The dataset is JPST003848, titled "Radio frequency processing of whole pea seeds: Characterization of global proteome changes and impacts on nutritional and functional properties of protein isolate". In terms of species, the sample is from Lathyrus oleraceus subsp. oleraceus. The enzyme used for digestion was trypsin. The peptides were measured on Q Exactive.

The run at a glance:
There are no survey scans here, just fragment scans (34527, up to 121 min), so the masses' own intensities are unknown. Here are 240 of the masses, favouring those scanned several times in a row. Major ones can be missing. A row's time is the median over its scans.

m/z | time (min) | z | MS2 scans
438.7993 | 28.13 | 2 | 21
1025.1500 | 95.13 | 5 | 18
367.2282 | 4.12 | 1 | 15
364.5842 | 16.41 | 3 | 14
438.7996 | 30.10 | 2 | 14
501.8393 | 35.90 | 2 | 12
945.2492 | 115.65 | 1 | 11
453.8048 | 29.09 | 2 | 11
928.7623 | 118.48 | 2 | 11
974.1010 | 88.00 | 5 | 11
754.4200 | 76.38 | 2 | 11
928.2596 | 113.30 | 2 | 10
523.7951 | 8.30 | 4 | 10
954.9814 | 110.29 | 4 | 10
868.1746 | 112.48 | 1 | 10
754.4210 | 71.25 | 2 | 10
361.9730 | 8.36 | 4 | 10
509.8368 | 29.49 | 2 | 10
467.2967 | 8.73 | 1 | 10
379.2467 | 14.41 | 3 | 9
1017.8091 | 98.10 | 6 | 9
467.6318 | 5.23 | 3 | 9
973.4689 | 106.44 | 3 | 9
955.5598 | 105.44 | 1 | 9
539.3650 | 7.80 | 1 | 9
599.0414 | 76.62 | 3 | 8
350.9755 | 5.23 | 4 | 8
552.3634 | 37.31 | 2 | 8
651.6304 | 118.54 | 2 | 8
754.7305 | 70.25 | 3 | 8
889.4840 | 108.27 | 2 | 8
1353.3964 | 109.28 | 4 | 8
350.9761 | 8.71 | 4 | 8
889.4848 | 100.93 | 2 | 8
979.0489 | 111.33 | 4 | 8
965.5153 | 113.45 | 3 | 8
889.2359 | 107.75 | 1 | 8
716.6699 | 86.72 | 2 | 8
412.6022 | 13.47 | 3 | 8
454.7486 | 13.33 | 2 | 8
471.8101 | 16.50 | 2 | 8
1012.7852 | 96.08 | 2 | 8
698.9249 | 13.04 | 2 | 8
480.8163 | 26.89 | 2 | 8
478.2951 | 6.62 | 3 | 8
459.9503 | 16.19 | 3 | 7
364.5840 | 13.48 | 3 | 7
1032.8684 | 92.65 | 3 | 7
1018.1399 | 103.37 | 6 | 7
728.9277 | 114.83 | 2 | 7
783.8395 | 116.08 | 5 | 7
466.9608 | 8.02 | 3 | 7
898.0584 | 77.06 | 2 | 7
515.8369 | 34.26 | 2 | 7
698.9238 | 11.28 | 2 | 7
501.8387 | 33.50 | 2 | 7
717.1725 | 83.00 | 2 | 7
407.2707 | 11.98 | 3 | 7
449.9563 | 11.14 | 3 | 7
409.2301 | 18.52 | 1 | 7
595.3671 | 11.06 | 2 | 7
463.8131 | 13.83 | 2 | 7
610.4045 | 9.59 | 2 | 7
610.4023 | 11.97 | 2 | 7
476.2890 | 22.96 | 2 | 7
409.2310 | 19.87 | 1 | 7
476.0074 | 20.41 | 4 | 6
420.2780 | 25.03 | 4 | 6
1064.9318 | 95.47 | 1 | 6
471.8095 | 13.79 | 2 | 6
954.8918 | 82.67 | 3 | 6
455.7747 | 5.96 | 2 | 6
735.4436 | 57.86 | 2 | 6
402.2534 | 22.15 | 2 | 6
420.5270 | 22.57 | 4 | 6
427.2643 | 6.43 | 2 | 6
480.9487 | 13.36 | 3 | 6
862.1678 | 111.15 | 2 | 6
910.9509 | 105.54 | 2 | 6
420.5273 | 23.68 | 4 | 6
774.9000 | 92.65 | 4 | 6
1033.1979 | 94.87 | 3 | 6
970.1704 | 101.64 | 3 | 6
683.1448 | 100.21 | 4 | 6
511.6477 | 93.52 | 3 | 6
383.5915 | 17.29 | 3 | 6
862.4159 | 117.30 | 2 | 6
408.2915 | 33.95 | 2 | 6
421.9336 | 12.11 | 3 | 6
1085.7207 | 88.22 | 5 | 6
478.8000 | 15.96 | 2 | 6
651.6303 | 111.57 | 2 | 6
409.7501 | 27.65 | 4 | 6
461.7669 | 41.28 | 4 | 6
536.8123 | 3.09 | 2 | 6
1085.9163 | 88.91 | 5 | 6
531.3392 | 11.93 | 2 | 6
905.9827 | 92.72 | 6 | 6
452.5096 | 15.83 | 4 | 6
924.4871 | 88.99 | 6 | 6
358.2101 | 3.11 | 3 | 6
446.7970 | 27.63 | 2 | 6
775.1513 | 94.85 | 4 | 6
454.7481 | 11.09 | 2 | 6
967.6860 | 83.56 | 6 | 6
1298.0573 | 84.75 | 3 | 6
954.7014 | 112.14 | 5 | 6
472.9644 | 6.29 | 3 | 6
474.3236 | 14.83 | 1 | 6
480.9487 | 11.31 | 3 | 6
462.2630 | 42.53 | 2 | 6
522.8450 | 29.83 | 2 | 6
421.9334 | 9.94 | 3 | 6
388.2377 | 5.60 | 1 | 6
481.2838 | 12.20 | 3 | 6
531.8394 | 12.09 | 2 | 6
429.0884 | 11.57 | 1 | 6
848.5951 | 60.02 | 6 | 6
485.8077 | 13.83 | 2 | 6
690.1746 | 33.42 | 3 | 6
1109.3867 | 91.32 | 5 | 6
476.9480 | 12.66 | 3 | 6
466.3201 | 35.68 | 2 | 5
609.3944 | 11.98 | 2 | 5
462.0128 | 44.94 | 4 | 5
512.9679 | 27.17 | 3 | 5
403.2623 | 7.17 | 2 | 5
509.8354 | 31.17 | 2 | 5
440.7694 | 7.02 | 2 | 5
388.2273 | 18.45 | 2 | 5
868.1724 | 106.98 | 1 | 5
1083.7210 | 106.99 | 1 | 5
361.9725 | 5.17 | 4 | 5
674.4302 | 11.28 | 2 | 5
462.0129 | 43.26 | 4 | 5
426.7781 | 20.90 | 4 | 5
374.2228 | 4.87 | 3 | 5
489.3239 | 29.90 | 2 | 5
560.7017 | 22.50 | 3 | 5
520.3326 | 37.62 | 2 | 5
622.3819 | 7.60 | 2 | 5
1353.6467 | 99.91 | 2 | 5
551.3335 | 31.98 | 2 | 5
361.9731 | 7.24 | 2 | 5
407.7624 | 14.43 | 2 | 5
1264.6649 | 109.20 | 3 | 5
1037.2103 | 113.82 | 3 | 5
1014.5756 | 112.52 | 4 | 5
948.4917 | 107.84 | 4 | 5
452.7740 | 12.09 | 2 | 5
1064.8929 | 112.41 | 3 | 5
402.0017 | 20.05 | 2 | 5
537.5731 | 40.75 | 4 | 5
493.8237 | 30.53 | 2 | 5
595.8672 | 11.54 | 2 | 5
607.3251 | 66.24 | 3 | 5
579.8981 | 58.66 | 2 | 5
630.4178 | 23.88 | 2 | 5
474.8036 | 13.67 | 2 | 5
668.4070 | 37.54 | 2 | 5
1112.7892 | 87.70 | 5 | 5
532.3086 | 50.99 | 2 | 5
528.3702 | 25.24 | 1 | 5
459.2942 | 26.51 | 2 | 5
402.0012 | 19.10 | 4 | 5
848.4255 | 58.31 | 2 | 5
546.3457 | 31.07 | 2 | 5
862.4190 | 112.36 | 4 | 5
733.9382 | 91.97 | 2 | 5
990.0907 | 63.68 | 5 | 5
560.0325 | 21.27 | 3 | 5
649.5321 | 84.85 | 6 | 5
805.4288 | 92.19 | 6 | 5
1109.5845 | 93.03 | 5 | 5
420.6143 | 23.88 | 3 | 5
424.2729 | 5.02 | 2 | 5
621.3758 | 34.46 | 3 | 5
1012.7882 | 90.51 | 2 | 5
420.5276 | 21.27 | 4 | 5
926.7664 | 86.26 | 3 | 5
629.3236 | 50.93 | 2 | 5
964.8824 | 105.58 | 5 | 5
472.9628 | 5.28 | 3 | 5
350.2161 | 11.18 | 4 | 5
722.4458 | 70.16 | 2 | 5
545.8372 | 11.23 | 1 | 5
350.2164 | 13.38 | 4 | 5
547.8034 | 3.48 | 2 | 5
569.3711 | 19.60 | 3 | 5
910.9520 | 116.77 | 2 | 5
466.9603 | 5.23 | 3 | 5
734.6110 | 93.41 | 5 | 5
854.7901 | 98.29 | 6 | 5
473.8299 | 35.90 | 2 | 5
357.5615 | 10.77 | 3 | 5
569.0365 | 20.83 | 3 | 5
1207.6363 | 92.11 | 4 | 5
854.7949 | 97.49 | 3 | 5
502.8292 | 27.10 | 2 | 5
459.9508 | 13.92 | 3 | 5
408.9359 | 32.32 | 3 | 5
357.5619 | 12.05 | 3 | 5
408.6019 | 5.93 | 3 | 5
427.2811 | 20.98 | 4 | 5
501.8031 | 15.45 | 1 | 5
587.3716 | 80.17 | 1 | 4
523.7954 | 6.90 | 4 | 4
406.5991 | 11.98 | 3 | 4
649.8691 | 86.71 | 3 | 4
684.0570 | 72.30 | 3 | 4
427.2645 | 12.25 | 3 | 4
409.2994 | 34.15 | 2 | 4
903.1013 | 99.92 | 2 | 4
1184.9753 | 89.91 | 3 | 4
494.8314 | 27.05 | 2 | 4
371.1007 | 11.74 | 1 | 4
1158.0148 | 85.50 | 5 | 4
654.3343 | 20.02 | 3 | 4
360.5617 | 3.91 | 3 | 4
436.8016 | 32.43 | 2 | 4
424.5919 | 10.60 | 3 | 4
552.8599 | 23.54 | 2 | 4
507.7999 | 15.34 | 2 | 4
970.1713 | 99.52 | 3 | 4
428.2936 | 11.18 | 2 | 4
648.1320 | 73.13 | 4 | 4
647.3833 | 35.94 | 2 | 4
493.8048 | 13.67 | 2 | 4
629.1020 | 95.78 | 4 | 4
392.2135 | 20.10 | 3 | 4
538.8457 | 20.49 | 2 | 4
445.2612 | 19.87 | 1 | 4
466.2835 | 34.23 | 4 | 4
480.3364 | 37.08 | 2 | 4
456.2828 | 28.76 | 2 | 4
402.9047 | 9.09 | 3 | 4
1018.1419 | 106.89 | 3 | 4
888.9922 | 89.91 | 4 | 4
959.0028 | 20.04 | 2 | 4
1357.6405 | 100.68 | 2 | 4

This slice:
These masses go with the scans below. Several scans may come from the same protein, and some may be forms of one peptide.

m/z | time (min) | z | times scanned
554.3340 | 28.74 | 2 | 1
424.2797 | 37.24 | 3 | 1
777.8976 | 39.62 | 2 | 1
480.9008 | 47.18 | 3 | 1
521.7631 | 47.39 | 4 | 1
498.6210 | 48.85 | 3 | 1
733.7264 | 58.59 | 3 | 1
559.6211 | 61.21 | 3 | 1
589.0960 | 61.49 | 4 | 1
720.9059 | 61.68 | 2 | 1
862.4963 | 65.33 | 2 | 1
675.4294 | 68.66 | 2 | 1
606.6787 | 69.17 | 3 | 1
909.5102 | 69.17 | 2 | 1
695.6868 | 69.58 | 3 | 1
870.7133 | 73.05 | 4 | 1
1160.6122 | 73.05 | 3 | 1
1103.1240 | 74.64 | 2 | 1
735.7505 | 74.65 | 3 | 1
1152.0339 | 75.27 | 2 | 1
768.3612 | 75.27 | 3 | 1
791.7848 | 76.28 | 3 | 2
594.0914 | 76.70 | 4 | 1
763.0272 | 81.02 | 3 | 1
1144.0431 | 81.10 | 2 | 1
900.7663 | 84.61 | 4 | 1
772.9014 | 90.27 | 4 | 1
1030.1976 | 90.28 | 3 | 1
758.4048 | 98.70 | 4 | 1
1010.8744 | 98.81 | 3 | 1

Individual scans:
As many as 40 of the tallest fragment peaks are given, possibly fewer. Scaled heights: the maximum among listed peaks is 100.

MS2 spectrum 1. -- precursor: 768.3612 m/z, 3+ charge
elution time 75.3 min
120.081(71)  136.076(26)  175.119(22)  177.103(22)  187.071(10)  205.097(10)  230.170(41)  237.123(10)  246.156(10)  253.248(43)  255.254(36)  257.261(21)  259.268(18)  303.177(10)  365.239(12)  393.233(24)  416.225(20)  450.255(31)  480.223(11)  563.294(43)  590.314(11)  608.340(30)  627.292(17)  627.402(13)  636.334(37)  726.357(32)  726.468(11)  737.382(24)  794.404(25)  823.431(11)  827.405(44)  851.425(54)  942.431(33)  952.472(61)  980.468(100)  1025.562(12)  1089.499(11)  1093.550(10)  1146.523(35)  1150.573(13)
Matches:
1. [+229.1629]-YGWTGGEIGFDTYFSM[+15.9949]AR	99%
Labelled peaks: {"980.47": "b_7", "120.08": "imm F", "952.47": "a_7", "851.43": "b_6", "827.41": "y_7-CH4SO", "563.29": "y_5-CH4SO", "230.17": "whole tag", "636.33": "b_3", "1146.52": "y_10-CH4SO", "942.43": "y_8-CH4SO", "726.36": "y_6-CH4SO", "450.26": "b_2", "608.34": "a_3", "136.08": "imm Y", "794.40": "b_5", "737.38": "b_4", "393.23": "b_1", "177.10": "GF-CO internal", "175.12": "y_1", "416.23": "y_4-CH4SO", "627.29": "y_5", "1150.57": "b_9", "365.24": "a_1", "1089.50": "y_9-CH4SO", "823.43": "a_6", "480.22": "y_4", "205.10": "GF internal", "246.16": "y_2", "187.07": "GE internal", "1093.55": "b_8"}

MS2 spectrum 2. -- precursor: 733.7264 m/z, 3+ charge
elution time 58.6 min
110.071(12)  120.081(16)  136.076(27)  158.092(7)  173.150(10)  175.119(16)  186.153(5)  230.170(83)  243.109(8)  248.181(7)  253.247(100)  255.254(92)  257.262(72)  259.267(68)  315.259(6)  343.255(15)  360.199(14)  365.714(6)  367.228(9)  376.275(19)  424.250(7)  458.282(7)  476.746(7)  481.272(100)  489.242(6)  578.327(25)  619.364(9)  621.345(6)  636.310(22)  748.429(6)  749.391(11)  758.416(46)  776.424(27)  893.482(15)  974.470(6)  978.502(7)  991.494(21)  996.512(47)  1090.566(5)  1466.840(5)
Matches:
1. [+229.1629]-HGGPPTYGLVNQLFEQGR	99%
Labelled peaks: {"481.27": "b_3", "230.17": "whole tag", "996.51": "b_8", "758.42": "b_6-H2O", "136.08": "imm Y", "776.42": "b_6", "578.33": "b_4", "636.31": "y_5", "991.49": "y_8", "120.08": "imm F", "175.12": "y_1", "360.20": "y_3", "110.07": "imm H", "749.39": "y_6", "367.23": "b_1", "243.11": "NQ internal", "978.50": "b_8-H2O", "158.09": "y_1-NH3", "424.25": "b_2", "974.47": "y_8-NH3", "489.24": "y_4", "748.43": "a_6", "1090.57": "y_9"}

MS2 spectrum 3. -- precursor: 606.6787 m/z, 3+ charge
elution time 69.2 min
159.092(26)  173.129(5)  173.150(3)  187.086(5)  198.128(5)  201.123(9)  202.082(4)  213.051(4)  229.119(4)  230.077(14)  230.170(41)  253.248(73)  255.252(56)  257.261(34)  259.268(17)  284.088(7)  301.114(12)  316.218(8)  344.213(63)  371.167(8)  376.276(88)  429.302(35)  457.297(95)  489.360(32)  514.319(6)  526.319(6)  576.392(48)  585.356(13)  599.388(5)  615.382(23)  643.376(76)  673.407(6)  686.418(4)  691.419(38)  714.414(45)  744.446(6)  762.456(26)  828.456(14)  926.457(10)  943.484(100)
Matches:
1. [+229.1629]-NIWANDLADSLK[+229.1629]	99%
Labelled peaks: {"943.48": "b_6", "457.30": "b_2", "376.28": "y_1", "643.38": "b_3", "344.21": "b_1", "576.39": "y_3", "714.41": "b_4", "230.17": "whole tag", "691.42": "y_4", "429.30": "a_2", "489.36": "y_2", "762.46": "y_5", "159.09": "imm W", "615.38": "a_3", "828.46": "b_5", "230.08": "ND internal", "301.11": "AND internal", "926.46": "b_6-NH3", "201.12": "SL internal", "316.22": "a_1", "744.45": "y_5-H2O", "673.41": "y_4-H2O", "173.13": "SL-CO internal", "229.12": "DL internal", "686.42": "a_4", "202.08": "ND-CO internal"}

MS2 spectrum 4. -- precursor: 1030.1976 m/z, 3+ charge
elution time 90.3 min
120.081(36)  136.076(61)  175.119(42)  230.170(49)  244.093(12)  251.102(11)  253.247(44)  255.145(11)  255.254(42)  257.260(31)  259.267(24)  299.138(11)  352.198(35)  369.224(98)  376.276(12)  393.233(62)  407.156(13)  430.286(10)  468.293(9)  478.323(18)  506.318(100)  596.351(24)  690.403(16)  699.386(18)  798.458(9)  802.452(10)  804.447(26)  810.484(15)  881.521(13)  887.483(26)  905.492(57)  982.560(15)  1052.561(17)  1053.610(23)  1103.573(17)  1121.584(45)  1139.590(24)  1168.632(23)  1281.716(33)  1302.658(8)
Matches:
1. [+229.1629]-YIPSNTFSYYDQVLDATATLGAVPPR	99%
Labelled peaks: {"506.32": "b_2", "369.22": "y_3", "393.23": "b_1", "136.08": "imm Y", "905.49": "b_6", "230.17": "whole tag", "1121.58": "b_8-H2O", "175.12": "y_1", "120.08": "imm F", "352.20": "y_3-NH3", "1281.72": "y_13", "804.45": "b_5", "887.48": "b_6-H2O", "1139.59": "b_8", "596.35": "y_6", "1053.61": "y_11", "1168.63": "y_12", "478.32": "a_2", "1052.56": "b_7", "690.40": "b_4", "810.48": "y_8", "982.56": "y_10", "881.52": "y_9", "407.16": "YDQ internal", "244.09": "DQ internal", "251.10": "SY internal", "255.15": "y_2-NH3", "468.29": "y_4", "1302.66": "b_9"}

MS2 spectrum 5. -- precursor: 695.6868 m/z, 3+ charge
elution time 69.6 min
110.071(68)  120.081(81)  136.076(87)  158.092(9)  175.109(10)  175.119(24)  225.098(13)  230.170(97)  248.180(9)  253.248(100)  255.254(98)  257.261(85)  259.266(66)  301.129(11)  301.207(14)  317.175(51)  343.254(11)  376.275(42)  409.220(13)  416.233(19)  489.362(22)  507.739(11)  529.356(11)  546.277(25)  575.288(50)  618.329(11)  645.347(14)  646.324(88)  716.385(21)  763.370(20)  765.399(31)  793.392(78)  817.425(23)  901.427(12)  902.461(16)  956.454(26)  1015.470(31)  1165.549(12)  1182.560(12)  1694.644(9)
Matches:
1. [+229.1629]-SEEAFYLNWAVHSFR	99%
Labelled peaks: {"230.17": "whole tag", "646.32": "b_4", "136.08": "imm Y", "120.08": "imm F", "793.39": "b_5", "110.07": "imm H", "575.29": "b_3", "765.40": "a_5", "956.45": "b_6", "546.28": "y_4", "175.12": "y_1", "716.39": "y_6", "902.46": "y_7", "645.35": "y_5", "409.22": "y_3", "225.10": "HS internal", "618.33": "a_4", "301.13": "NW internal", "158.09": "y_1-NH3"}

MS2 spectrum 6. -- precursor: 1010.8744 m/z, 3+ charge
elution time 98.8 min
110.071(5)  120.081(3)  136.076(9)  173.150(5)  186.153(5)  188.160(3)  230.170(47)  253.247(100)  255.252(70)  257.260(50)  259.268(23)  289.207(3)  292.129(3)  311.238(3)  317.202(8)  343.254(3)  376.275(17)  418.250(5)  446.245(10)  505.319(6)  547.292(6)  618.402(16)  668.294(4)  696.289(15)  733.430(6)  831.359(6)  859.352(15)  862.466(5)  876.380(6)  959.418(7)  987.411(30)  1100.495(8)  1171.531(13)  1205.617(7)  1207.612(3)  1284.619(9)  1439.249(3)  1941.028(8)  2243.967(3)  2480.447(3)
Matches:
1. [+229.1629]-SETC[+45.9877]YQIALAIK[+229.1629]DEVEDLEK[+229.1629]	90%
Labelled peaks: {"230.17": "whole tag", "987.41": "b_6", "376.28": "y_1", "618.40": "y_3", "696.29": "b_4", "859.35": "b_5", "1171.53": "b_8", "446.25": "b_2", "1284.62": "b_9", "136.08": "imm Y", "1100.50": "b_7", "1941.03": "b_13", "317.20": "b_1", "959.42": "a_6", "1205.62": "y_8", "831.36": "a_5", "547.29": "b_3", "505.32": "y_2", "733.43": "y_4", "418.25": "a_2", "862.47": "y_5", "668.29": "a_4", "289.21": "a_1"}

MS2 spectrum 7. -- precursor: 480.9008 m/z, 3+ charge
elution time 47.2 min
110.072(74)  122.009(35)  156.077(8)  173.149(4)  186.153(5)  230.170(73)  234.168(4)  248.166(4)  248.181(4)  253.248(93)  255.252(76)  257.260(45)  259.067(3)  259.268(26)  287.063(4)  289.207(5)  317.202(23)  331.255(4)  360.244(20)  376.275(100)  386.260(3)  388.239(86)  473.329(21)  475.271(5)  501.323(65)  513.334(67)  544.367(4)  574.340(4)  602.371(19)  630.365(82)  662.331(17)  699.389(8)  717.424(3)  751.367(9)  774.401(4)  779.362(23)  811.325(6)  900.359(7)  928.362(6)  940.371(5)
Matches:
1. [+229.1629]-SALEC[+45.9877]C[+45.9877]HK[+229.1629]	90%
Labelled peaks: {"376.28": "y_1", "388.24": "b_2", "630.37": "b_4", "110.07": "imm H", "230.17": "whole tag", "513.33": "y_2", "501.32": "b_3", "317.20": "b_1", "779.36": "b_5", "473.33": "a_3", "360.24": "a_2", "602.37": "a_4", "662.33": "y_3", "751.37": "a_5", "900.36": "a_6", "811.33": "y_4", "928.36": "b_6", "289.21": "a_1", "940.37": "y_5", "287.06": "C[+45.9877]H internal", "259.07": "C[+45.9877]H-CO internal"}

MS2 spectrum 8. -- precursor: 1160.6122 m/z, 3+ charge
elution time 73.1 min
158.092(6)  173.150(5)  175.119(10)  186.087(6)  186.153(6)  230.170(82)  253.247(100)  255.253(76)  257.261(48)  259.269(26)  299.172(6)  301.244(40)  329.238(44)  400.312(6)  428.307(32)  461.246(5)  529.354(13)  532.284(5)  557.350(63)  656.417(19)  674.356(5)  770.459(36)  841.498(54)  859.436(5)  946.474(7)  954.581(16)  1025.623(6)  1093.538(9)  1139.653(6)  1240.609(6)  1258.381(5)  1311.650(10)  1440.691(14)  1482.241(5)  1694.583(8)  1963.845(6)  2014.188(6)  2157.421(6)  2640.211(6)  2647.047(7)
Matches:
1. [+229.1629]-VVEVNALANAVSGNK[+229.1629]DEAFFSANAAAQASR	99%
Labelled peaks: {"230.17": "whole tag", "557.35": "b_3", "841.50": "b_6", "329.24": "b_1", "301.24": "a_1", "770.46": "b_5", "428.31": "b_2", "656.42": "b_4", "954.58": "b_7", "1440.69": "y_14", "529.35": "a_3", "175.12": "y_1", "1311.65": "y_13", "1093.54": "y_11", "946.47": "y_10", "400.31": "a_2", "1139.65": "b_9", "1025.62": "b_8", "299.17": "NAL internal", "158.09": "y_1-NH3", "1240.61": "y_12", "186.09": "NA internal", "859.44": "y_9", "461.25": "y_4", "674.36": "y_7", "532.28": "y_5"}

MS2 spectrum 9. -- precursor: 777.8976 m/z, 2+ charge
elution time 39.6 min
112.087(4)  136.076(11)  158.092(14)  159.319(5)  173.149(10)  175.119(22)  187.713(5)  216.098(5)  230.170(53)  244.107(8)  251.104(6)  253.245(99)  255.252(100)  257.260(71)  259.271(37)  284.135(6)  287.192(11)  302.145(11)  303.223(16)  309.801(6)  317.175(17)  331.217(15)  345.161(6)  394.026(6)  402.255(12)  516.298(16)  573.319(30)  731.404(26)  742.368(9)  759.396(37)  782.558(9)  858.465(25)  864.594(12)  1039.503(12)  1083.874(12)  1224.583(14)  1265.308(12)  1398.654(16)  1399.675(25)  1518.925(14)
Matches:
1. [+229.1629]-TANGWVQSYGSR	99%
Labelled peaks: {"230.17": "whole tag", "759.40": "b_5", "573.32": "b_4", "731.40": "a_5", "858.47": "b_6", "175.12": "y_1", "516.30": "b_3", "303.22": "a_1", "331.22": "b_1", "1224.58": "y_11", "158.09": "y_1-NH3", "402.26": "b_2", "1039.50": "y_9", "136.08": "imm Y", "302.15": "y_3-NH3", "742.37": "b_5-NH3", "112.09": "imm R-NH3"}

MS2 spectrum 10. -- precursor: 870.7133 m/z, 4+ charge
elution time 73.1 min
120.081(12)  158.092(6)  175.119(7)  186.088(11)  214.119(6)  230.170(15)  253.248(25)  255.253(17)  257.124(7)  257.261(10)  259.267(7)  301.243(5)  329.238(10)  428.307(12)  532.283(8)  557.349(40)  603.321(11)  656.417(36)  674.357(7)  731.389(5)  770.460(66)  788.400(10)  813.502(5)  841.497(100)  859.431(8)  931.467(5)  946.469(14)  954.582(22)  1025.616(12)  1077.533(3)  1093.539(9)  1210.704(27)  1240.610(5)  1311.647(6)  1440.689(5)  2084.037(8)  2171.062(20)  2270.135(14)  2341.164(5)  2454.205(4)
Same neutral mass as scan 8, in a different charge state and at about the same time. Recurring here: that scan's y_5, y_7, y_9, y_10, y_11, y_12, y_13 and y_14.
Matches:
1. [+229.1629]-VVEVNALANAVSGNK[+229.1629]DEAFFSANAAAQASR	99%
Labelled peaks: {"841.50": "b_6", "770.46": "b_5", "557.35": "b_3", "656.42": "b_4", "1210.70": "b_10", "954.58": "b_7", "2171.06": "y_19", "230.17": "whole tag", "946.47": "y_10", "2270.14": "y_20", "428.31": "b_2", "120.08": "imm F", "1025.62": "b_8", "603.32": "y_6", "186.09": "NA internal", "329.24": "b_1", "788.40": "y_8", "1093.54": "y_11", "859.43": "y_9", "2084.04": "y_18", "532.28": "y_5", "674.36": "y_7", "175.12": "y_1", "257.12": "ANA internal", "214.12": "VN internal", "158.09": "y_1-NH3", "1311.65": "y_13", "1440.69": "y_14", "301.24": "a_1", "1240.61": "y_12", "2341.16": "y_21", "813.50": "a_6", "1077.53": "y_19-NH3 2+"}

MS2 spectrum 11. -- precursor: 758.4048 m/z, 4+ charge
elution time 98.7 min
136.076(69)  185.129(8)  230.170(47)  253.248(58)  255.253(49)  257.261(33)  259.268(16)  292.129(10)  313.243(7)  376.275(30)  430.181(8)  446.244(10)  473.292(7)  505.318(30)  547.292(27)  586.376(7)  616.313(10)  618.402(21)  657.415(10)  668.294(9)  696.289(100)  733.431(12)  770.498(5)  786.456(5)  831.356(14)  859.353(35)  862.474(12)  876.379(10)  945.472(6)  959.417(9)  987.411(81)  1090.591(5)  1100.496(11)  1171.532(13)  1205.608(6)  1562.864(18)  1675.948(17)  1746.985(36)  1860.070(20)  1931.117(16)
Same neutral mass as scan 6, in a different charge state and at about the same time. Recurring here: scan 6's b_7, b_8, y_1, y_2, y_3, y_4, y_5 and y_8.
Matches:
1. [+229.1629]-SETC[+45.9877]YQIALAIK[+229.1629]DEVEDLEK[+229.1629]	90%
Labelled peaks: {"696.29": "b_4", "987.41": "b_6", "136.08": "imm Y", "230.17": "whole tag", "1746.99": "y_11", "859.35": "b_5", "376.28": "y_1", "505.32": "y_2", "547.29": "b_3", "618.40": "y_3", "1860.07": "y_12", "1562.86": "y_9", "1675.95": "y_10", "1931.12": "y_13", "831.36": "a_5", "1171.53": "b_8", "733.43": "y_4", "862.47": "y_5", "1100.50": "b_7", "446.24": "b_2", "292.13": "YQ internal", "657.42": "AIK[+229.1629]D internal", "668.29": "a_4", "959.42": "a_6", "185.13": "IA internal", "586.38": "IK[+229.1629]D internal", "473.29": "K[+229.1629]D internal", "1205.61": "y_8", "1090.59": "y_7"}

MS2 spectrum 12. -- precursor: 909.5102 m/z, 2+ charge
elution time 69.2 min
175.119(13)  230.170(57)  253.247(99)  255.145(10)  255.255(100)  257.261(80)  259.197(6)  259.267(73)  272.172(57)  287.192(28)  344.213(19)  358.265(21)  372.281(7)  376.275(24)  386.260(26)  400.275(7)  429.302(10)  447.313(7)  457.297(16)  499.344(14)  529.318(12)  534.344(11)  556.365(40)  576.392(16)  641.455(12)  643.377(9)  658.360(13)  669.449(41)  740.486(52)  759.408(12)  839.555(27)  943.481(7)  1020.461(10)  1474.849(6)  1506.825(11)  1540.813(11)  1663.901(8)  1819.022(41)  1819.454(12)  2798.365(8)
The same neutral mass as scan 3, in a different charge state and at about the same time. Recurring here: that scan's b_1, b_2, b_3, b_6, y_1 and y_3.
Matches:
1. [+229.1629]-NIWANDLADSLK[+229.1629]	90%
Labelled peaks: {"230.17": "whole tag", "376.28": "y_1", "358.27": "y_1-H2O", "344.21": "b_1", "576.39": "y_3", "457.30": "b_2", "429.30": "a_2", "643.38": "b_3", "943.48": "b_6"}

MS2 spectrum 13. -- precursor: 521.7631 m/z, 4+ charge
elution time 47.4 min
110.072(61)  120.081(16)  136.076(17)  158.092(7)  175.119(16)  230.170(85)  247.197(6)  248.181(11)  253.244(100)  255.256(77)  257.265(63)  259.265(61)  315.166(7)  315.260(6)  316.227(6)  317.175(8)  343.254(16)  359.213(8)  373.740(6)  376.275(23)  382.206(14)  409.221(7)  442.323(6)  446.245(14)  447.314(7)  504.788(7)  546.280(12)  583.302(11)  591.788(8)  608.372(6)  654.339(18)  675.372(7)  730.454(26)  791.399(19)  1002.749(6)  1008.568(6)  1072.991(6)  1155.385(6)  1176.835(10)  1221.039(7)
Matches:
1. [+229.1629]-SEHAHYLDWAVHSFR	99%
Labelled peaks: {"230.17": "whole tag", "110.07": "imm H", "791.40": "b_5", "654.34": "b_4", "136.08": "imm Y", "175.12": "y_1", "120.08": "imm F", "446.25": "b_2", "546.28": "y_4", "583.30": "b_3", "591.79": "b_8 2+", "409.22": "y_3", "158.09": "y_1-NH3"}

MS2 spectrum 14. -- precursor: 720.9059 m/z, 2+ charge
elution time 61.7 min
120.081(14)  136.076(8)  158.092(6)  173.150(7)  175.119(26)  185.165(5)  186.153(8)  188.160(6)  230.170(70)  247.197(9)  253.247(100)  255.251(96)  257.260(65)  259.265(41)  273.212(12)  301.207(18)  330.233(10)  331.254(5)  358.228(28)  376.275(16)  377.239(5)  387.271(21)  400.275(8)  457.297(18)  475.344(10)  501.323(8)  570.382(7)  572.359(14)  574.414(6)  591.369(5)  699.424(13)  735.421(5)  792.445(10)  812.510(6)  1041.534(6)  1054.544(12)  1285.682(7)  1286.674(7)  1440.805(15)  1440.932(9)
Matches:
1. [+229.1629]-AVTAYGFDLVR	99%
Labelled peaks: {"230.17": "whole tag", "175.12": "y_1", "387.27": "y_3", "301.21": "b_1", "1440.81": "parent", "572.36": "b_4", "120.08": "imm F", "273.21": "a_1", "1054.54": "b_8", "792.45": "b_6", "136.08": "imm Y", "400.28": "b_2", "501.32": "b_3", "1041.53": "y_9", "158.09": "y_1-NH3", "735.42": "b_5"}

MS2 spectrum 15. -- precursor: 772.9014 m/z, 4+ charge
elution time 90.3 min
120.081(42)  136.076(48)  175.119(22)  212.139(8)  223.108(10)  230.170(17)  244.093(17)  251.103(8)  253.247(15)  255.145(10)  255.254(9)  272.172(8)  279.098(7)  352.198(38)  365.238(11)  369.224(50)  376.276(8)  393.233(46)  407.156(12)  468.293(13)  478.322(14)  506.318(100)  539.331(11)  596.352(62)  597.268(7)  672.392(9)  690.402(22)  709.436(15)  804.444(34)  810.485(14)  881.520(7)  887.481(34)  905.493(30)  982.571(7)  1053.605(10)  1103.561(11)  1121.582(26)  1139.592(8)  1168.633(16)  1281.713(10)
Same neutral mass as scan 4, in a different charge state and at about the same time. Shared peaks include that scan's y_4, y_6, y_8, y_9, y_10, y_11, y_12 and y_13.
Matches:
1. [+229.1629]-YIPSNTFSYYDQVLDATATLGAVPPR	99%
Labelled peaks: {"506.32": "b_2", "596.35": "y_6", "369.22": "y_3", "136.08": "imm Y", "393.23": "b_1", "120.08": "imm F", "352.20": "y_3-NH3", "804.44": "b_5", "887.48": "b_6-H2O", "905.49": "b_6", "1121.58": "b_8-H2O", "175.12": "y_1", "690.40": "b_4", "244.09": "DQ internal", "230.17": "whole tag", "1168.63": "y_12", "709.44": "y_7", "478.32": "a_2", "810.49": "y_8", "468.29": "y_4", "407.16": "YDQ internal", "539.33": "y_5", "365.24": "a_1", "1281.71": "y_13", "1053.61": "y_11", "223.11": "SY-CO internal", "255.15": "y_2-NH3", "672.39": "b_4-H2O", "1139.59": "b_8", "272.17": "y_2", "251.10": "SY internal", "279.10": "YD internal", "881.52": "y_9", "982.57": "y_10"}

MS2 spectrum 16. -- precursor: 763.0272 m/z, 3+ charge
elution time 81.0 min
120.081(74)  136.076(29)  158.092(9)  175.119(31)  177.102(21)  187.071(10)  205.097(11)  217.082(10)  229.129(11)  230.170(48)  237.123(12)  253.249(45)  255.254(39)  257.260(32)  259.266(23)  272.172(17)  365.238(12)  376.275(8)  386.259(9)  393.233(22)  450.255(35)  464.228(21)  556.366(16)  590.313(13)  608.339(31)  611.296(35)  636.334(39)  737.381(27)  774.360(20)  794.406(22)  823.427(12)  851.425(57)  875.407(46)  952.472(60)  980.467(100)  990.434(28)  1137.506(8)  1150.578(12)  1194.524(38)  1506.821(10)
Against scan 1, the neutral mass is about 16.00 Da lighter. The peaks in common include scan 1's b_2, b_3, b_4, b_5, b_6, b_7, b_9 and y_1. Moved by the same mass: scan 1's y_4 to 464.23, y_5 to 611.30.
Matches:
1. [+229.1629]-YGWTGGEIGFDTYFSMAR	99%
Labelled peaks: {"980.47": "b_7", "120.08": "imm F", "952.47": "a_7", "851.43": "b_6", "230.17": "whole tag", "875.41": "y_7", "636.33": "b_3", "1194.52": "y_10", "611.30": "y_5", "450.26": "b_2", "608.34": "a_3", "175.12": "y_1", "136.08": "imm Y", "990.43": "y_8", "737.38": "b_4", "794.41": "b_5", "393.23": "b_1", "177.10": "GF-CO internal", "464.23": "y_4", "774.36": "y_6", "823.43": "a_6", "1150.58": "b_9", "365.24": "a_1", "205.10": "GF internal", "229.13": "y_2-NH3", "217.08": "DT internal", "187.07": "GE internal", "158.09": "y_1-NH3", "1137.51": "y_9"}

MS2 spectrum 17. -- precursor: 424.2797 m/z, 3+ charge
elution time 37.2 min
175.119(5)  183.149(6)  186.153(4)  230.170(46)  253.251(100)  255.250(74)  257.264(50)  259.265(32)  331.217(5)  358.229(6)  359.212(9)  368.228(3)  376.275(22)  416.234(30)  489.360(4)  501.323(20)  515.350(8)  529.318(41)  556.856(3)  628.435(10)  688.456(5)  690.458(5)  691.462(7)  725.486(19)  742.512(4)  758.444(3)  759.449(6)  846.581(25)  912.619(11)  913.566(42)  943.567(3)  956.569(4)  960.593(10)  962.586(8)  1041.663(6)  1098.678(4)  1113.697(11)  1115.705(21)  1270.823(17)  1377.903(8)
Matches:
1. [+229.1629]-EGLPLRK[+229.1629]	95%
Labelled peaks: {"230.17": "whole tag", "529.32": "b_3", "416.23": "b_2", "376.28": "y_1", "501.32": "a_3", "725.49": "y_4-NH3", "1270.82": "parent", "912.62": "y_6", "628.44": "y_3-NH3", "359.21": "b_1", "515.35": "y_2-NH3", "331.22": "a_1", "742.51": "y_4"}

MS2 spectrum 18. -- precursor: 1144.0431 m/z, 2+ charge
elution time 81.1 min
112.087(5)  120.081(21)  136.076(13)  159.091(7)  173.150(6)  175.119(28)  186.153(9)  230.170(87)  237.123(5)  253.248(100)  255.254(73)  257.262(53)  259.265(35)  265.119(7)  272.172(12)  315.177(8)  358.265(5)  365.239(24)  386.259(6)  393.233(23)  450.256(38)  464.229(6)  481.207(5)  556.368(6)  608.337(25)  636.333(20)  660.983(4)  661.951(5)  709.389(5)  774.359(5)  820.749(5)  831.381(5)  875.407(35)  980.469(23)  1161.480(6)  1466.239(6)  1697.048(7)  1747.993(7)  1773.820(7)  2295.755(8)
Same neutral mass as scan 16, at another charge and at about the same time. Shared peaks include that scan's b_1, b_2, b_3, b_7, y_1, y_4, y_6 and y_7.
Matches:
1. [+229.1629]-YGWTGGEIGFDTYFSMAR	90%
Labelled peaks: {"230.17": "whole tag", "450.26": "b_2", "875.41": "y_7", "175.12": "y_1", "608.34": "a_3", "365.24": "a_1", "980.47": "b_7", "393.23": "b_1", "120.08": "imm F", "636.33": "b_3", "136.08": "imm Y", "159.09": "imm W", "464.23": "y_4", "774.36": "y_6", "112.09": "imm R-NH3"}

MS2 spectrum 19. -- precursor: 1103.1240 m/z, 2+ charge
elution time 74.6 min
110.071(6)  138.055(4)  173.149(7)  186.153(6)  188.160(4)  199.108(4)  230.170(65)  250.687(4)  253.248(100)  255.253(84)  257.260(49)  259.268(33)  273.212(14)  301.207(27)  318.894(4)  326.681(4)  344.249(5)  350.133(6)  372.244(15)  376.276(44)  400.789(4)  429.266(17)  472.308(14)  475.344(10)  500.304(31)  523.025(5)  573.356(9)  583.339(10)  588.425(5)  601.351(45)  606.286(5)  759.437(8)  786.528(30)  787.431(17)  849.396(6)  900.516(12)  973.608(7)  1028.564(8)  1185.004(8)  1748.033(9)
Matches:
1. [+229.1629]-AAGATWIQFDEPTLVK[+229.1629]	99%
Labelled peaks: {"230.17": "whole tag", "601.35": "b_5", "376.28": "y_1", "500.30": "b_4", "786.53": "y_5", "301.21": "b_1", "429.27": "b_3", "787.43": "b_6", "372.24": "b_2", "273.21": "a_1", "472.31": "a_4", "900.52": "b_7", "475.34": "y_2", "583.34": "b_5-H2O", "573.36": "a_5", "1028.56": "b_8", "759.44": "a_6", "344.25": "a_2", "588.43": "y_3"}

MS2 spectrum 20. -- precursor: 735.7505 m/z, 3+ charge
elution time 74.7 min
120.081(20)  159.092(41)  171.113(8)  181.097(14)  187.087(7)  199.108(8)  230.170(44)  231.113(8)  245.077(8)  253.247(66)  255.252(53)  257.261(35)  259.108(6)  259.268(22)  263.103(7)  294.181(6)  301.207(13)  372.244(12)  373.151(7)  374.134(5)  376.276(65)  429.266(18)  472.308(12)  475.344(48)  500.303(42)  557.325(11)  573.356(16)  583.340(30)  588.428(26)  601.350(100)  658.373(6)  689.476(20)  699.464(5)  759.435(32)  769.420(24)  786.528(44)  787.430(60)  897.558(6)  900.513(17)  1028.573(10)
The same neutral mass as scan 19, in a different charge state and at about the same time. Shared peaks include that scan's b_5, b_6, b_7, b_8, y_1, y_2, y_3 and y_5.
Matches:
1. [+229.1629]-AAGATWIQFDEPTLVK[+229.1629]	99%
Labelled peaks: {"601.35": "b_5", "376.28": "y_1", "787.43": "b_6", "475.34": "y_2", "786.53": "y_5", "230.17": "whole tag", "500.30": "b_4", "159.09": "imm W", "759.44": "a_6", "583.34": "b_5-H2O", "588.43": "y_3", "769.42": "b_6-H2O", "120.08": "imm F", "689.48": "y_4", "429.27": "b_3", "900.51": "b_7", "573.36": "a_5", "181.10": "PT-H2O internal", "301.21": "b_1", "372.24": "b_2", "472.31": "a_4", "1028.57": "b_8", "245.08": "DE internal", "199.11": "PT internal", "171.11": "PT-CO internal", "263.10": "FD internal", "897.56": "y_6-H2O"}

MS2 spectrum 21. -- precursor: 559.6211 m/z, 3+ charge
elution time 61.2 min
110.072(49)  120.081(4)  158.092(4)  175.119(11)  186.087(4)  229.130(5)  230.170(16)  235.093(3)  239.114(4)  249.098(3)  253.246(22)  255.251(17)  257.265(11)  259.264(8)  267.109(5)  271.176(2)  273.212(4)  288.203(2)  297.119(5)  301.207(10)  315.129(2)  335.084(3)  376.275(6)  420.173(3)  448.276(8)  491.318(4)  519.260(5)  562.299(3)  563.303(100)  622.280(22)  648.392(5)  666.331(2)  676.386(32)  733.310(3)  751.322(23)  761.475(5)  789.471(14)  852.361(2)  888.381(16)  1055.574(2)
Matches:
1. [+229.1629]-AFDLLHEGQC[+45.9877]LR	90%
Labelled peaks: {"563.30": "b_3", "110.07": "imm H", "676.39": "b_4", "751.32": "y_6", "622.28": "y_5", "230.17": "whole tag", "888.38": "y_7", "789.47": "b_5", "175.12": "y_1", "301.21": "b_1", "448.28": "b_2", "761.48": "a_5", "297.12": "EGQ-H2O internal", "648.39": "a_4", "267.11": "HE internal", "186.09": "GQ internal", "273.21": "a_1", "120.08": "imm F", "239.11": "HE-CO internal", "158.09": "y_1-NH3", "733.31": "y_6-H2O", "249.10": "HE-H2O internal", "420.17": "y_3-NH3", "335.08": "GQC[+45.9877] internal", "315.13": "EGQ internal", "271.18": "y_2-NH3", "288.20": "y_2", "1055.57": "b_7"}

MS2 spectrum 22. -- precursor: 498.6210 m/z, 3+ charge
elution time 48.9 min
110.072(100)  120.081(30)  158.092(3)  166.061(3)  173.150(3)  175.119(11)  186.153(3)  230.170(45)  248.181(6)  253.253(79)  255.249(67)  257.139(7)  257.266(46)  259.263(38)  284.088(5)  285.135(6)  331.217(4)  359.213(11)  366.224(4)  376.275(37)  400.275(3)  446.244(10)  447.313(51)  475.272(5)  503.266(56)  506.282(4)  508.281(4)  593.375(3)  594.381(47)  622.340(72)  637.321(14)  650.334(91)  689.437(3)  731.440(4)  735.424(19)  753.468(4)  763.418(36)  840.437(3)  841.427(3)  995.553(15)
Matches:
1. [+229.1629]-ESGFLHFAK[+229.1629]	99%
Labelled peaks: {"110.07": "imm H", "650.33": "b_4", "622.34": "a_4", "503.27": "b_3", "447.31": "y_2", "594.38": "y_3", "230.17": "whole tag", "376.28": "y_1", "763.42": "b_5", "120.08": "imm F", "735.42": "a_5", "359.21": "b_1", "446.24": "b_2", "257.14": "HF-CO internal", "285.14": "HF internal", "475.27": "a_3", "731.44": "y_4", "331.22": "a_1", "366.22": "y_4 2+"}

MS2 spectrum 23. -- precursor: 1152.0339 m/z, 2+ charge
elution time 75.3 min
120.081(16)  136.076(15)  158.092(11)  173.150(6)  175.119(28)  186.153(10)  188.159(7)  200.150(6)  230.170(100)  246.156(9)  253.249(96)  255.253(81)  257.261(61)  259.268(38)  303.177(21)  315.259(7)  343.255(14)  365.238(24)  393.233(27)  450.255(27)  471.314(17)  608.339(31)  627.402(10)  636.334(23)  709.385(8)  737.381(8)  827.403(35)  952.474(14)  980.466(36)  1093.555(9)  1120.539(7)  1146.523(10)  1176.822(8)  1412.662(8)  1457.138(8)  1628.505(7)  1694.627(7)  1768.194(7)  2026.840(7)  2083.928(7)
The same neutral mass as scan 1, in a different charge state and at about the same time. The peaks in common include that scan's b_1, b_2, b_3, b_4, b_7, b_8, y_1 and y_2.
Matches:
1. [+229.1629]-YGWTGGEIGFDTYFSM[+15.9949]AR	99%
Labelled peaks: {"230.17": "whole tag", "980.47": "b_7", "827.40": "y_7-CH4SO", "608.34": "a_3", "175.12": "y_1", "450.26": "b_2", "393.23": "b_1", "365.24": "a_1", "636.33": "b_3", "120.08": "imm F", "136.08": "imm Y", "952.47": "a_7", "158.09": "y_1-NH3", "1146.52": "y_10-CH4SO", "246.16": "y_2", "1093.56": "b_8", "709.39": "a_4", "737.38": "b_4", "1412.66": "b_11"}

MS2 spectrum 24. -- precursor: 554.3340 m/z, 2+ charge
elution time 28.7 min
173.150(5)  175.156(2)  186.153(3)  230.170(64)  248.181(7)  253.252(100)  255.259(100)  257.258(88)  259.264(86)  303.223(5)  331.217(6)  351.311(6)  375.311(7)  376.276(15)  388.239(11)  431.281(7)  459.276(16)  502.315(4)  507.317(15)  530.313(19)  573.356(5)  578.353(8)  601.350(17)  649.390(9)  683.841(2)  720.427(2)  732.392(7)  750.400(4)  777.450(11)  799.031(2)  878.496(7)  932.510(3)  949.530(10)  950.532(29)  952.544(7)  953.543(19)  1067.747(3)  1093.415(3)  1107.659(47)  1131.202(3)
Matches:
1. [+229.1629]-TGAAAMK[+229.1629]	99%
Labelled peaks: {"230.17": "whole tag", "1107.66": "parent", "530.31": "b_4", "601.35": "b_5", "459.28": "b_3", "507.32": "y_2", "376.28": "y_1", "777.45": "y_6", "388.24": "b_2", "649.39": "y_4", "578.35": "y_3", "431.28": "a_3", "732.39": "b_6", "331.22": "b_1", "303.22": "a_1", "573.36": "a_5", "502.32": "a_4", "720.43": "y_5"}

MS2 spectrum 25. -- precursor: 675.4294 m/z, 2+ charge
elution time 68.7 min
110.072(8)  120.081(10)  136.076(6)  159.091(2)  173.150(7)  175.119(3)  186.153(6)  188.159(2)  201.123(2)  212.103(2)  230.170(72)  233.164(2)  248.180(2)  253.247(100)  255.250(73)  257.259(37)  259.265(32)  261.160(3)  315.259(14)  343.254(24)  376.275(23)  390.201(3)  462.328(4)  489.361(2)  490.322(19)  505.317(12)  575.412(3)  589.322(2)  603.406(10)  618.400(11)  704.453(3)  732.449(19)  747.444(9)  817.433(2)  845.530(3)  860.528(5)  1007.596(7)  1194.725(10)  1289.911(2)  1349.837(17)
Matches:
1. [+229.1629]-LFLEIEK[+229.1629]	99%
Labelled peaks: {"230.17": "whole tag", "343.25": "b_1", "376.28": "y_1", "732.45": "b_4", "490.32": "b_2", "1349.84": "parent", "315.26": "a_1", "505.32": "y_2", "618.40": "y_3", "603.41": "b_3", "120.08": "imm F", "747.44": "y_4", "1007.60": "y_6", "860.53": "y_5", "462.33": "a_2", "704.45": "a_4", "575.41": "a_3", "845.53": "b_5", "390.20": "FLE internal"}

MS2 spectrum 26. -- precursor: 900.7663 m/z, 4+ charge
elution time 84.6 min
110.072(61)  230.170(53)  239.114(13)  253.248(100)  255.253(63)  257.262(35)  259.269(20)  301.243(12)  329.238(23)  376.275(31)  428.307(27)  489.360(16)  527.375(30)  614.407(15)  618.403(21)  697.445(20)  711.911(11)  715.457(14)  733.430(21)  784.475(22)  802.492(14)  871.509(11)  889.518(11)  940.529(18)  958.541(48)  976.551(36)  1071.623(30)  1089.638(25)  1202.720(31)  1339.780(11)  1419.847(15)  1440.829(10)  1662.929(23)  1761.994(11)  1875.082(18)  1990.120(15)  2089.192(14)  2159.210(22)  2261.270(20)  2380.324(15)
Matches:
1. [+229.1629]-VVVSTSSSLLHTAVDLVNETK[+229.1629]LDDEIK[+229.1629]	99%
Labelled peaks: {"110.07": "imm H", "230.17": "whole tag", "958.54": "b_8-H2O", "976.55": "b_8", "1202.72": "b_10", "376.28": "y_1", "1071.62": "b_9-H2O", "527.38": "b_3", "428.31": "b_2", "1089.64": "b_9", "329.24": "b_1", "1662.93": "y_10", "784.48": "b_6-H2O", "733.43": "y_4", "618.40": "y_3", "2261.27": "y_16", "697.45": "b_5-H2O", "1875.08": "y_12", "489.36": "y_2", "1419.85": "y_8", "614.41": "b_4", "2380.32": "y_17-H2O", "1990.12": "y_13", "715.46": "b_5", "2089.19": "y_14", "802.49": "b_6", "239.11": "HT internal", "301.24": "a_1", "889.52": "b_7", "711.91": "b_12-H2O 2+", "871.51": "b_7-H2O", "1761.99": "y_11", "1339.78": "b_11", "1440.83": "b_12"}

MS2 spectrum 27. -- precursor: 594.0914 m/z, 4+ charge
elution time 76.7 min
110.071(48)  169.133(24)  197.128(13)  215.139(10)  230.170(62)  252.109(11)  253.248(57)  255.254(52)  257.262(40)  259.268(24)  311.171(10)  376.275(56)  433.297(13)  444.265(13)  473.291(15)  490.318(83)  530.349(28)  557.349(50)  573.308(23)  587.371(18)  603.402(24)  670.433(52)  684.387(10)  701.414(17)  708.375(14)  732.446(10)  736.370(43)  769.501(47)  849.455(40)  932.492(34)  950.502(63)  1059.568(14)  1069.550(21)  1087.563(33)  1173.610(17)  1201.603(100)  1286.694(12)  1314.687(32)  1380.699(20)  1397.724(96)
Matches:
1. [+229.1629]-VDEYITHNLTLLEINK[+229.1629]	99%
Labelled peaks: {"1201.60": "b_8", "1397.72": "b_10-H2O", "490.32": "y_2", "950.50": "b_6", "230.17": "whole tag", "376.28": "y_1", "110.07": "imm H", "736.37": "b_4", "849.46": "b_5", "932.49": "b_6-H2O", "1087.56": "b_7", "1314.69": "b_9", "603.40": "y_3", "573.31": "b_3", "1069.55": "b_7-H2O", "1173.61": "a_8", "473.29": "y_2-NH3", "1059.57": "a_7", "708.38": "b_10 2+", "444.27": "b_2", "197.13": "IT-H2O internal", "1286.69": "a_9", "252.11": "HN internal", "215.14": "IT internal", "732.45": "y_4"}
Likely co-fragmented peptide: [+229.1629]-LVDLVIPVNGPGK[+229.1629] (3+, m/z 593.71): y_2 433.30, y_3 530.35, b_3 557.35, y_4 587.37, b_4 670.43, y_5 701.41, b_5 769.50

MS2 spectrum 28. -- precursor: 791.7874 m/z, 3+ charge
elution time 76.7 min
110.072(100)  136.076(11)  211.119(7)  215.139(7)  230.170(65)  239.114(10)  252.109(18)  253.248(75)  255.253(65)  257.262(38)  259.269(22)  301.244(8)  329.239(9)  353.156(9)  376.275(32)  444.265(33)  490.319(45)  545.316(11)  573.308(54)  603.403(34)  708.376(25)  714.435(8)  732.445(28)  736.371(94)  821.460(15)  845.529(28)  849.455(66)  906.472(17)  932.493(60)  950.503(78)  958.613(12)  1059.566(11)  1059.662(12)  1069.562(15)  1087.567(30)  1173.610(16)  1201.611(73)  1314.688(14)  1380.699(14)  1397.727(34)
Same neutral mass as scan 27, at another charge and at about the same time. The peaks in common include that scan's b_7, b_8, b_9, b_10 2+, y_1, y_2, y_3 and y_4.
Matches:
1. [+229.1629]-VDEYITHNLTLLEINK[+229.1629]	99%
Labelled peaks: {"110.07": "imm H", "736.37": "b_4", "950.50": "b_6", "1201.61": "b_8", "849.46": "b_5", "230.17": "whole tag", "932.49": "b_6-H2O", "573.31": "b_3", "490.32": "y_2", "1397.73": "b_10-H2O", "603.40": "y_3", "444.27": "b_2", "376.28": "y_1", "1087.57": "b_7", "732.45": "y_4", "845.53": "y_5", "708.38": "b_10 2+", "252.11": "HN internal", "1173.61": "a_8", "821.46": "b_12 2+", "1314.69": "b_9", "1059.66": "y_7", "958.61": "y_6", "136.08": "imm Y", "1059.57": "a_7", "545.32": "a_3", "239.11": "TH internal", "329.24": "b_1", "353.16": "THN internal", "714.44": "y_4-H2O", "301.24": "a_1", "211.12": "TH-CO internal", "215.14": "IT internal"}

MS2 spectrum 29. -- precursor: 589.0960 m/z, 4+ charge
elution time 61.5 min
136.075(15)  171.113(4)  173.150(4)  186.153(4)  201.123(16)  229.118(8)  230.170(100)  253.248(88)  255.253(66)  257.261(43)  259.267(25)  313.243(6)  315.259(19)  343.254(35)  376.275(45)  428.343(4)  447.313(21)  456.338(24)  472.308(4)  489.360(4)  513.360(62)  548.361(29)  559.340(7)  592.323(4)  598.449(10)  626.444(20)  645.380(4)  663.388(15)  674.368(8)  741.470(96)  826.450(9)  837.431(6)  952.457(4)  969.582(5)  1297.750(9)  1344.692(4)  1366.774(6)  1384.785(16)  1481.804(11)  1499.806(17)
Matches:
1. [+229.1629]-IIGIDIDSNK[+229.1629]YDTAK[+229.1629]	99%
Labelled peaks: {"230.17": "whole tag", "741.47": "b_5", "513.36": "b_3", "376.28": "y_1", "343.25": "b_1", "548.36": "y_3", "456.34": "b_2", "447.31": "y_2", "626.44": "b_4", "315.26": "a_1", "1499.81": "y_9", "1384.79": "y_8", "201.12": "ID-CO internal", "136.08": "imm Y", "663.39": "y_4", "1481.80": "y_9-H2O", "598.45": "a_4", "1297.75": "y_7", "826.45": "y_5", "674.37": "DSNK[+229.1629] internal", "229.12": "ID internal", "559.34": "SNK[+229.1629] internal", "1366.77": "y_8-H2O", "969.58": "b_7", "472.31": "NK[+229.1629] internal", "645.38": "y_4-H2O", "171.11": "IG internal", "428.34": "a_2"}

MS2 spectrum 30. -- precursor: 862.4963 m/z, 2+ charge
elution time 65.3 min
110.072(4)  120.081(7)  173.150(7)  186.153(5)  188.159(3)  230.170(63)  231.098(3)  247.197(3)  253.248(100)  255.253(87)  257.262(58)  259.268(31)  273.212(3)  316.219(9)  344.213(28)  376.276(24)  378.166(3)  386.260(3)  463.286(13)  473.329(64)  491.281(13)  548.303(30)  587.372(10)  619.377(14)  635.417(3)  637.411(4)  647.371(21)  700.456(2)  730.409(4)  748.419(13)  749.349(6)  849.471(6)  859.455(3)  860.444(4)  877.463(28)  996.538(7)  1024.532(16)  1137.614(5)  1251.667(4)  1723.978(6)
Matches:
1. [+229.1629]-NFGVTEFINPK[+229.1629]	99%
Labelled peaks: {"473.33": "y_2", "230.17": "whole tag", "548.30": "b_3", "344.21": "b_1", "877.46": "b_6", "376.28": "y_1", "647.37": "b_4", "1024.53": "b_7", "619.38": "a_4", "463.29": "a_2", "491.28": "b_2", "748.42": "b_5", "587.37": "y_3", "316.22": "a_1", "120.08": "imm F", "996.54": "a_7", "849.47": "a_6", "1723.98": "parent", "1137.61": "b_8", "730.41": "b_5-H2O", "1251.67": "b_9", "231.10": "TE internal", "378.17": "TEF internal", "859.46": "b_6-H2O", "700.46": "y_4"}

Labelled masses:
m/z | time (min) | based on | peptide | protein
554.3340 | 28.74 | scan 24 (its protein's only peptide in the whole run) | [+229.1629]-TGAAAMK[+229.1629] | RWD domain-containing protein (A0A9D4X5G6) (rests on one peptide)
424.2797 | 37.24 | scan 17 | [+229.1629]-EGLPLRK[+229.1629] | 5-methyltetrahydropteroyltriglutamate--homocysteine S-methyltransferase (A0A068LJH6)
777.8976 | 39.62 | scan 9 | [+229.1629]-TANGWVQSYGSR | 5-methyltetrahydropteroyltriglutamate--homocysteine S-methyltransferase (A0A068LJH6)
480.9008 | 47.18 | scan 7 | [+229.1629]-SALEC[+45.9877]C[+45.9877]HK[+229.1629] | Alcohol dehydrogenase class-3 (P80572)
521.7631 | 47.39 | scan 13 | [+229.1629]-SEHAHYLDWAVHSFR | 5-methyltetrahydropteroyltriglutamate--homocysteine S-methyltransferase (A0A068LJH6)
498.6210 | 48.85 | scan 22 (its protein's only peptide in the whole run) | [+229.1629]-ESGFLHFAK[+229.1629] | diaminopimelate epimerase (A0A9D4XZ72) (rests on one peptide)
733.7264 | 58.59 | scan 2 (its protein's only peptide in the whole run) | [+229.1629]-HGGPPTYGLVNQLFEQGR | Pathogen-related protein (A0A9D5ALF0) (rests on one peptide)
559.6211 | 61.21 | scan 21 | [+229.1629]-AFDLLHEGQC[+45.9877]LR | Alcohol dehydrogenase class-3 (P80572)
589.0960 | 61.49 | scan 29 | [+229.1629]-IIGIDIDSNK[+229.1629]YDTAK[+229.1629] | Alcohol dehydrogenase class-3 (P80572)
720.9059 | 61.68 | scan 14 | [+229.1629]-AVTAYGFDLVR | a variant or close relative of 5-methyltetrahydropteroyltriglutamate--homocysteine S-methyltransferase (A0A068LJH6)
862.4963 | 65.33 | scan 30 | [+229.1629]-NFGVTEFINPK[+229.1629] | Alcohol dehydrogenase class-3 (P80572)
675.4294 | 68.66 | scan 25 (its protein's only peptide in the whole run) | [+229.1629]-LFLEIEK[+229.1629] | ubiquitinyl hydrolase 1 (A0A9D4W417) (rests on one peptide)
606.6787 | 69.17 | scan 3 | [+229.1629]-NIWANDLADSLK[+229.1629] | 5-methyltetrahydropteroyltriglutamate--homocysteine S-methyltransferase (A0A068LJH6)
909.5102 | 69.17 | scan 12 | [+229.1629]-NIWANDLADSLK[+229.1629] | 5-methyltetrahydropteroyltriglutamate--homocysteine S-methyltransferase (A0A068LJH6)
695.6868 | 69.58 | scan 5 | [+229.1629]-SEEAFYLNWAVHSFR | a variant or close relative of 5-methyltetrahydropteroyltriglutamate--homocysteine S-methyltransferase (A0A068LJH6)
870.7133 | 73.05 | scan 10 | [+229.1629]-VVEVNALANAVSGNK[+229.1629]DEAFFSANAAAQASR | a variant or close relative of 5-methyltetrahydropteroyltriglutamate--homocysteine S-methyltransferase (A0A068LJH6)
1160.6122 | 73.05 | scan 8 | [+229.1629]-VVEVNALANAVSGNK[+229.1629]DEAFFSANAAAQASR | a variant or close relative of 5-methyltetrahydropteroyltriglutamate--homocysteine S-methyltransferase (A0A068LJH6)
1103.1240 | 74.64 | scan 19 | [+229.1629]-AAGATWIQFDEPTLVK[+229.1629] | a variant or close relative of 5-methyltetrahydropteroyltriglutamate--homocysteine S-methyltransferase (A0A068LJH6)
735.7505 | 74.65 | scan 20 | [+229.1629]-AAGATWIQFDEPTLVK[+229.1629] | a variant or close relative of 5-methyltetrahydropteroyltriglutamate--homocysteine S-methyltransferase (A0A068LJH6)
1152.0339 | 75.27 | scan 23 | [+229.1629]-YGWTGGEIGFDTYFSM[+15.9949]AR | 5-methyltetrahydropteroyltriglutamate--homocysteine S-methyltransferase (A0A068LJH6)
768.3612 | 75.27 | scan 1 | [+229.1629]-YGWTGGEIGFDTYFSM[+15.9949]AR | 5-methyltetrahydropteroyltriglutamate--homocysteine S-methyltransferase (A0A068LJH6)
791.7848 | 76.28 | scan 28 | [+229.1629]-VDEYITHNLTLLEINK[+229.1629] | Alcohol dehydrogenase class-3 (P80572)
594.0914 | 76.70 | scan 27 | [+229.1629]-VDEYITHNLTLLEINK[+229.1629] | Alcohol dehydrogenase class-3 (P80572)
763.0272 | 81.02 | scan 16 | [+229.1629]-YGWTGGEIGFDTYFSMAR | 5-methyltetrahydropteroyltriglutamate--homocysteine S-methyltransferase (A0A068LJH6)
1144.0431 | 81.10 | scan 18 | [+229.1629]-YGWTGGEIGFDTYFSMAR | 5-methyltetrahydropteroyltriglutamate--homocysteine S-methyltransferase (A0A068LJH6)
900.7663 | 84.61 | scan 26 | [+229.1629]-VVVSTSSSLLHTAVDLVNETK[+229.1629]LDDEIK[+229.1629] | 5-methyltetrahydropteroyltriglutamate--homocysteine S-methyltransferase (A0A068LJH6)
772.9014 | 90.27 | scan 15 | [+229.1629]-YIPSNTFSYYDQVLDATATLGAVPPR | 5-methyltetrahydropteroyltriglutamate--homocysteine S-methyltransferase (A0A068LJH6)
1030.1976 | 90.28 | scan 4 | [+229.1629]-YIPSNTFSYYDQVLDATATLGAVPPR | 5-methyltetrahydropteroyltriglutamate--homocysteine S-methyltransferase (A0A068LJH6)
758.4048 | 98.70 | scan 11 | [+229.1629]-SETC[+45.9877]YQIALAIK[+229.1629]DEVEDLEK[+229.1629] | 5-methyltetrahydropteroyltriglutamate--homocysteine S-methyltransferase (A0A068LJH6)
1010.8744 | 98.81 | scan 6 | [+229.1629]-SETC[+45.9877]YQIALAIK[+229.1629]DEVEDLEK[+229.1629] | 5-methyltetrahydropteroyltriglutamate--homocysteine S-methyltransferase (A0A068LJH6)

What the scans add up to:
- Scans 1, 3, 4, 5, 6, 8, 9, 10, 11, 12, 13, 14, 15, 16, 17, 18, 19, 20, 23 and 26: 12 peptides of 5-methyltetrahydropteroyltriglutamate--homocysteine S-methyltransferase (KIW84_032937, A0A068LJH6) or of its close relatives.
- Scans 7, 21, 27, 28, 29 and 30: 5 peptides of Alcohol dehydrogenase class-3 (P80572). These scans cover residues 221-246, 279-286 and 344-371 of its 378 residues.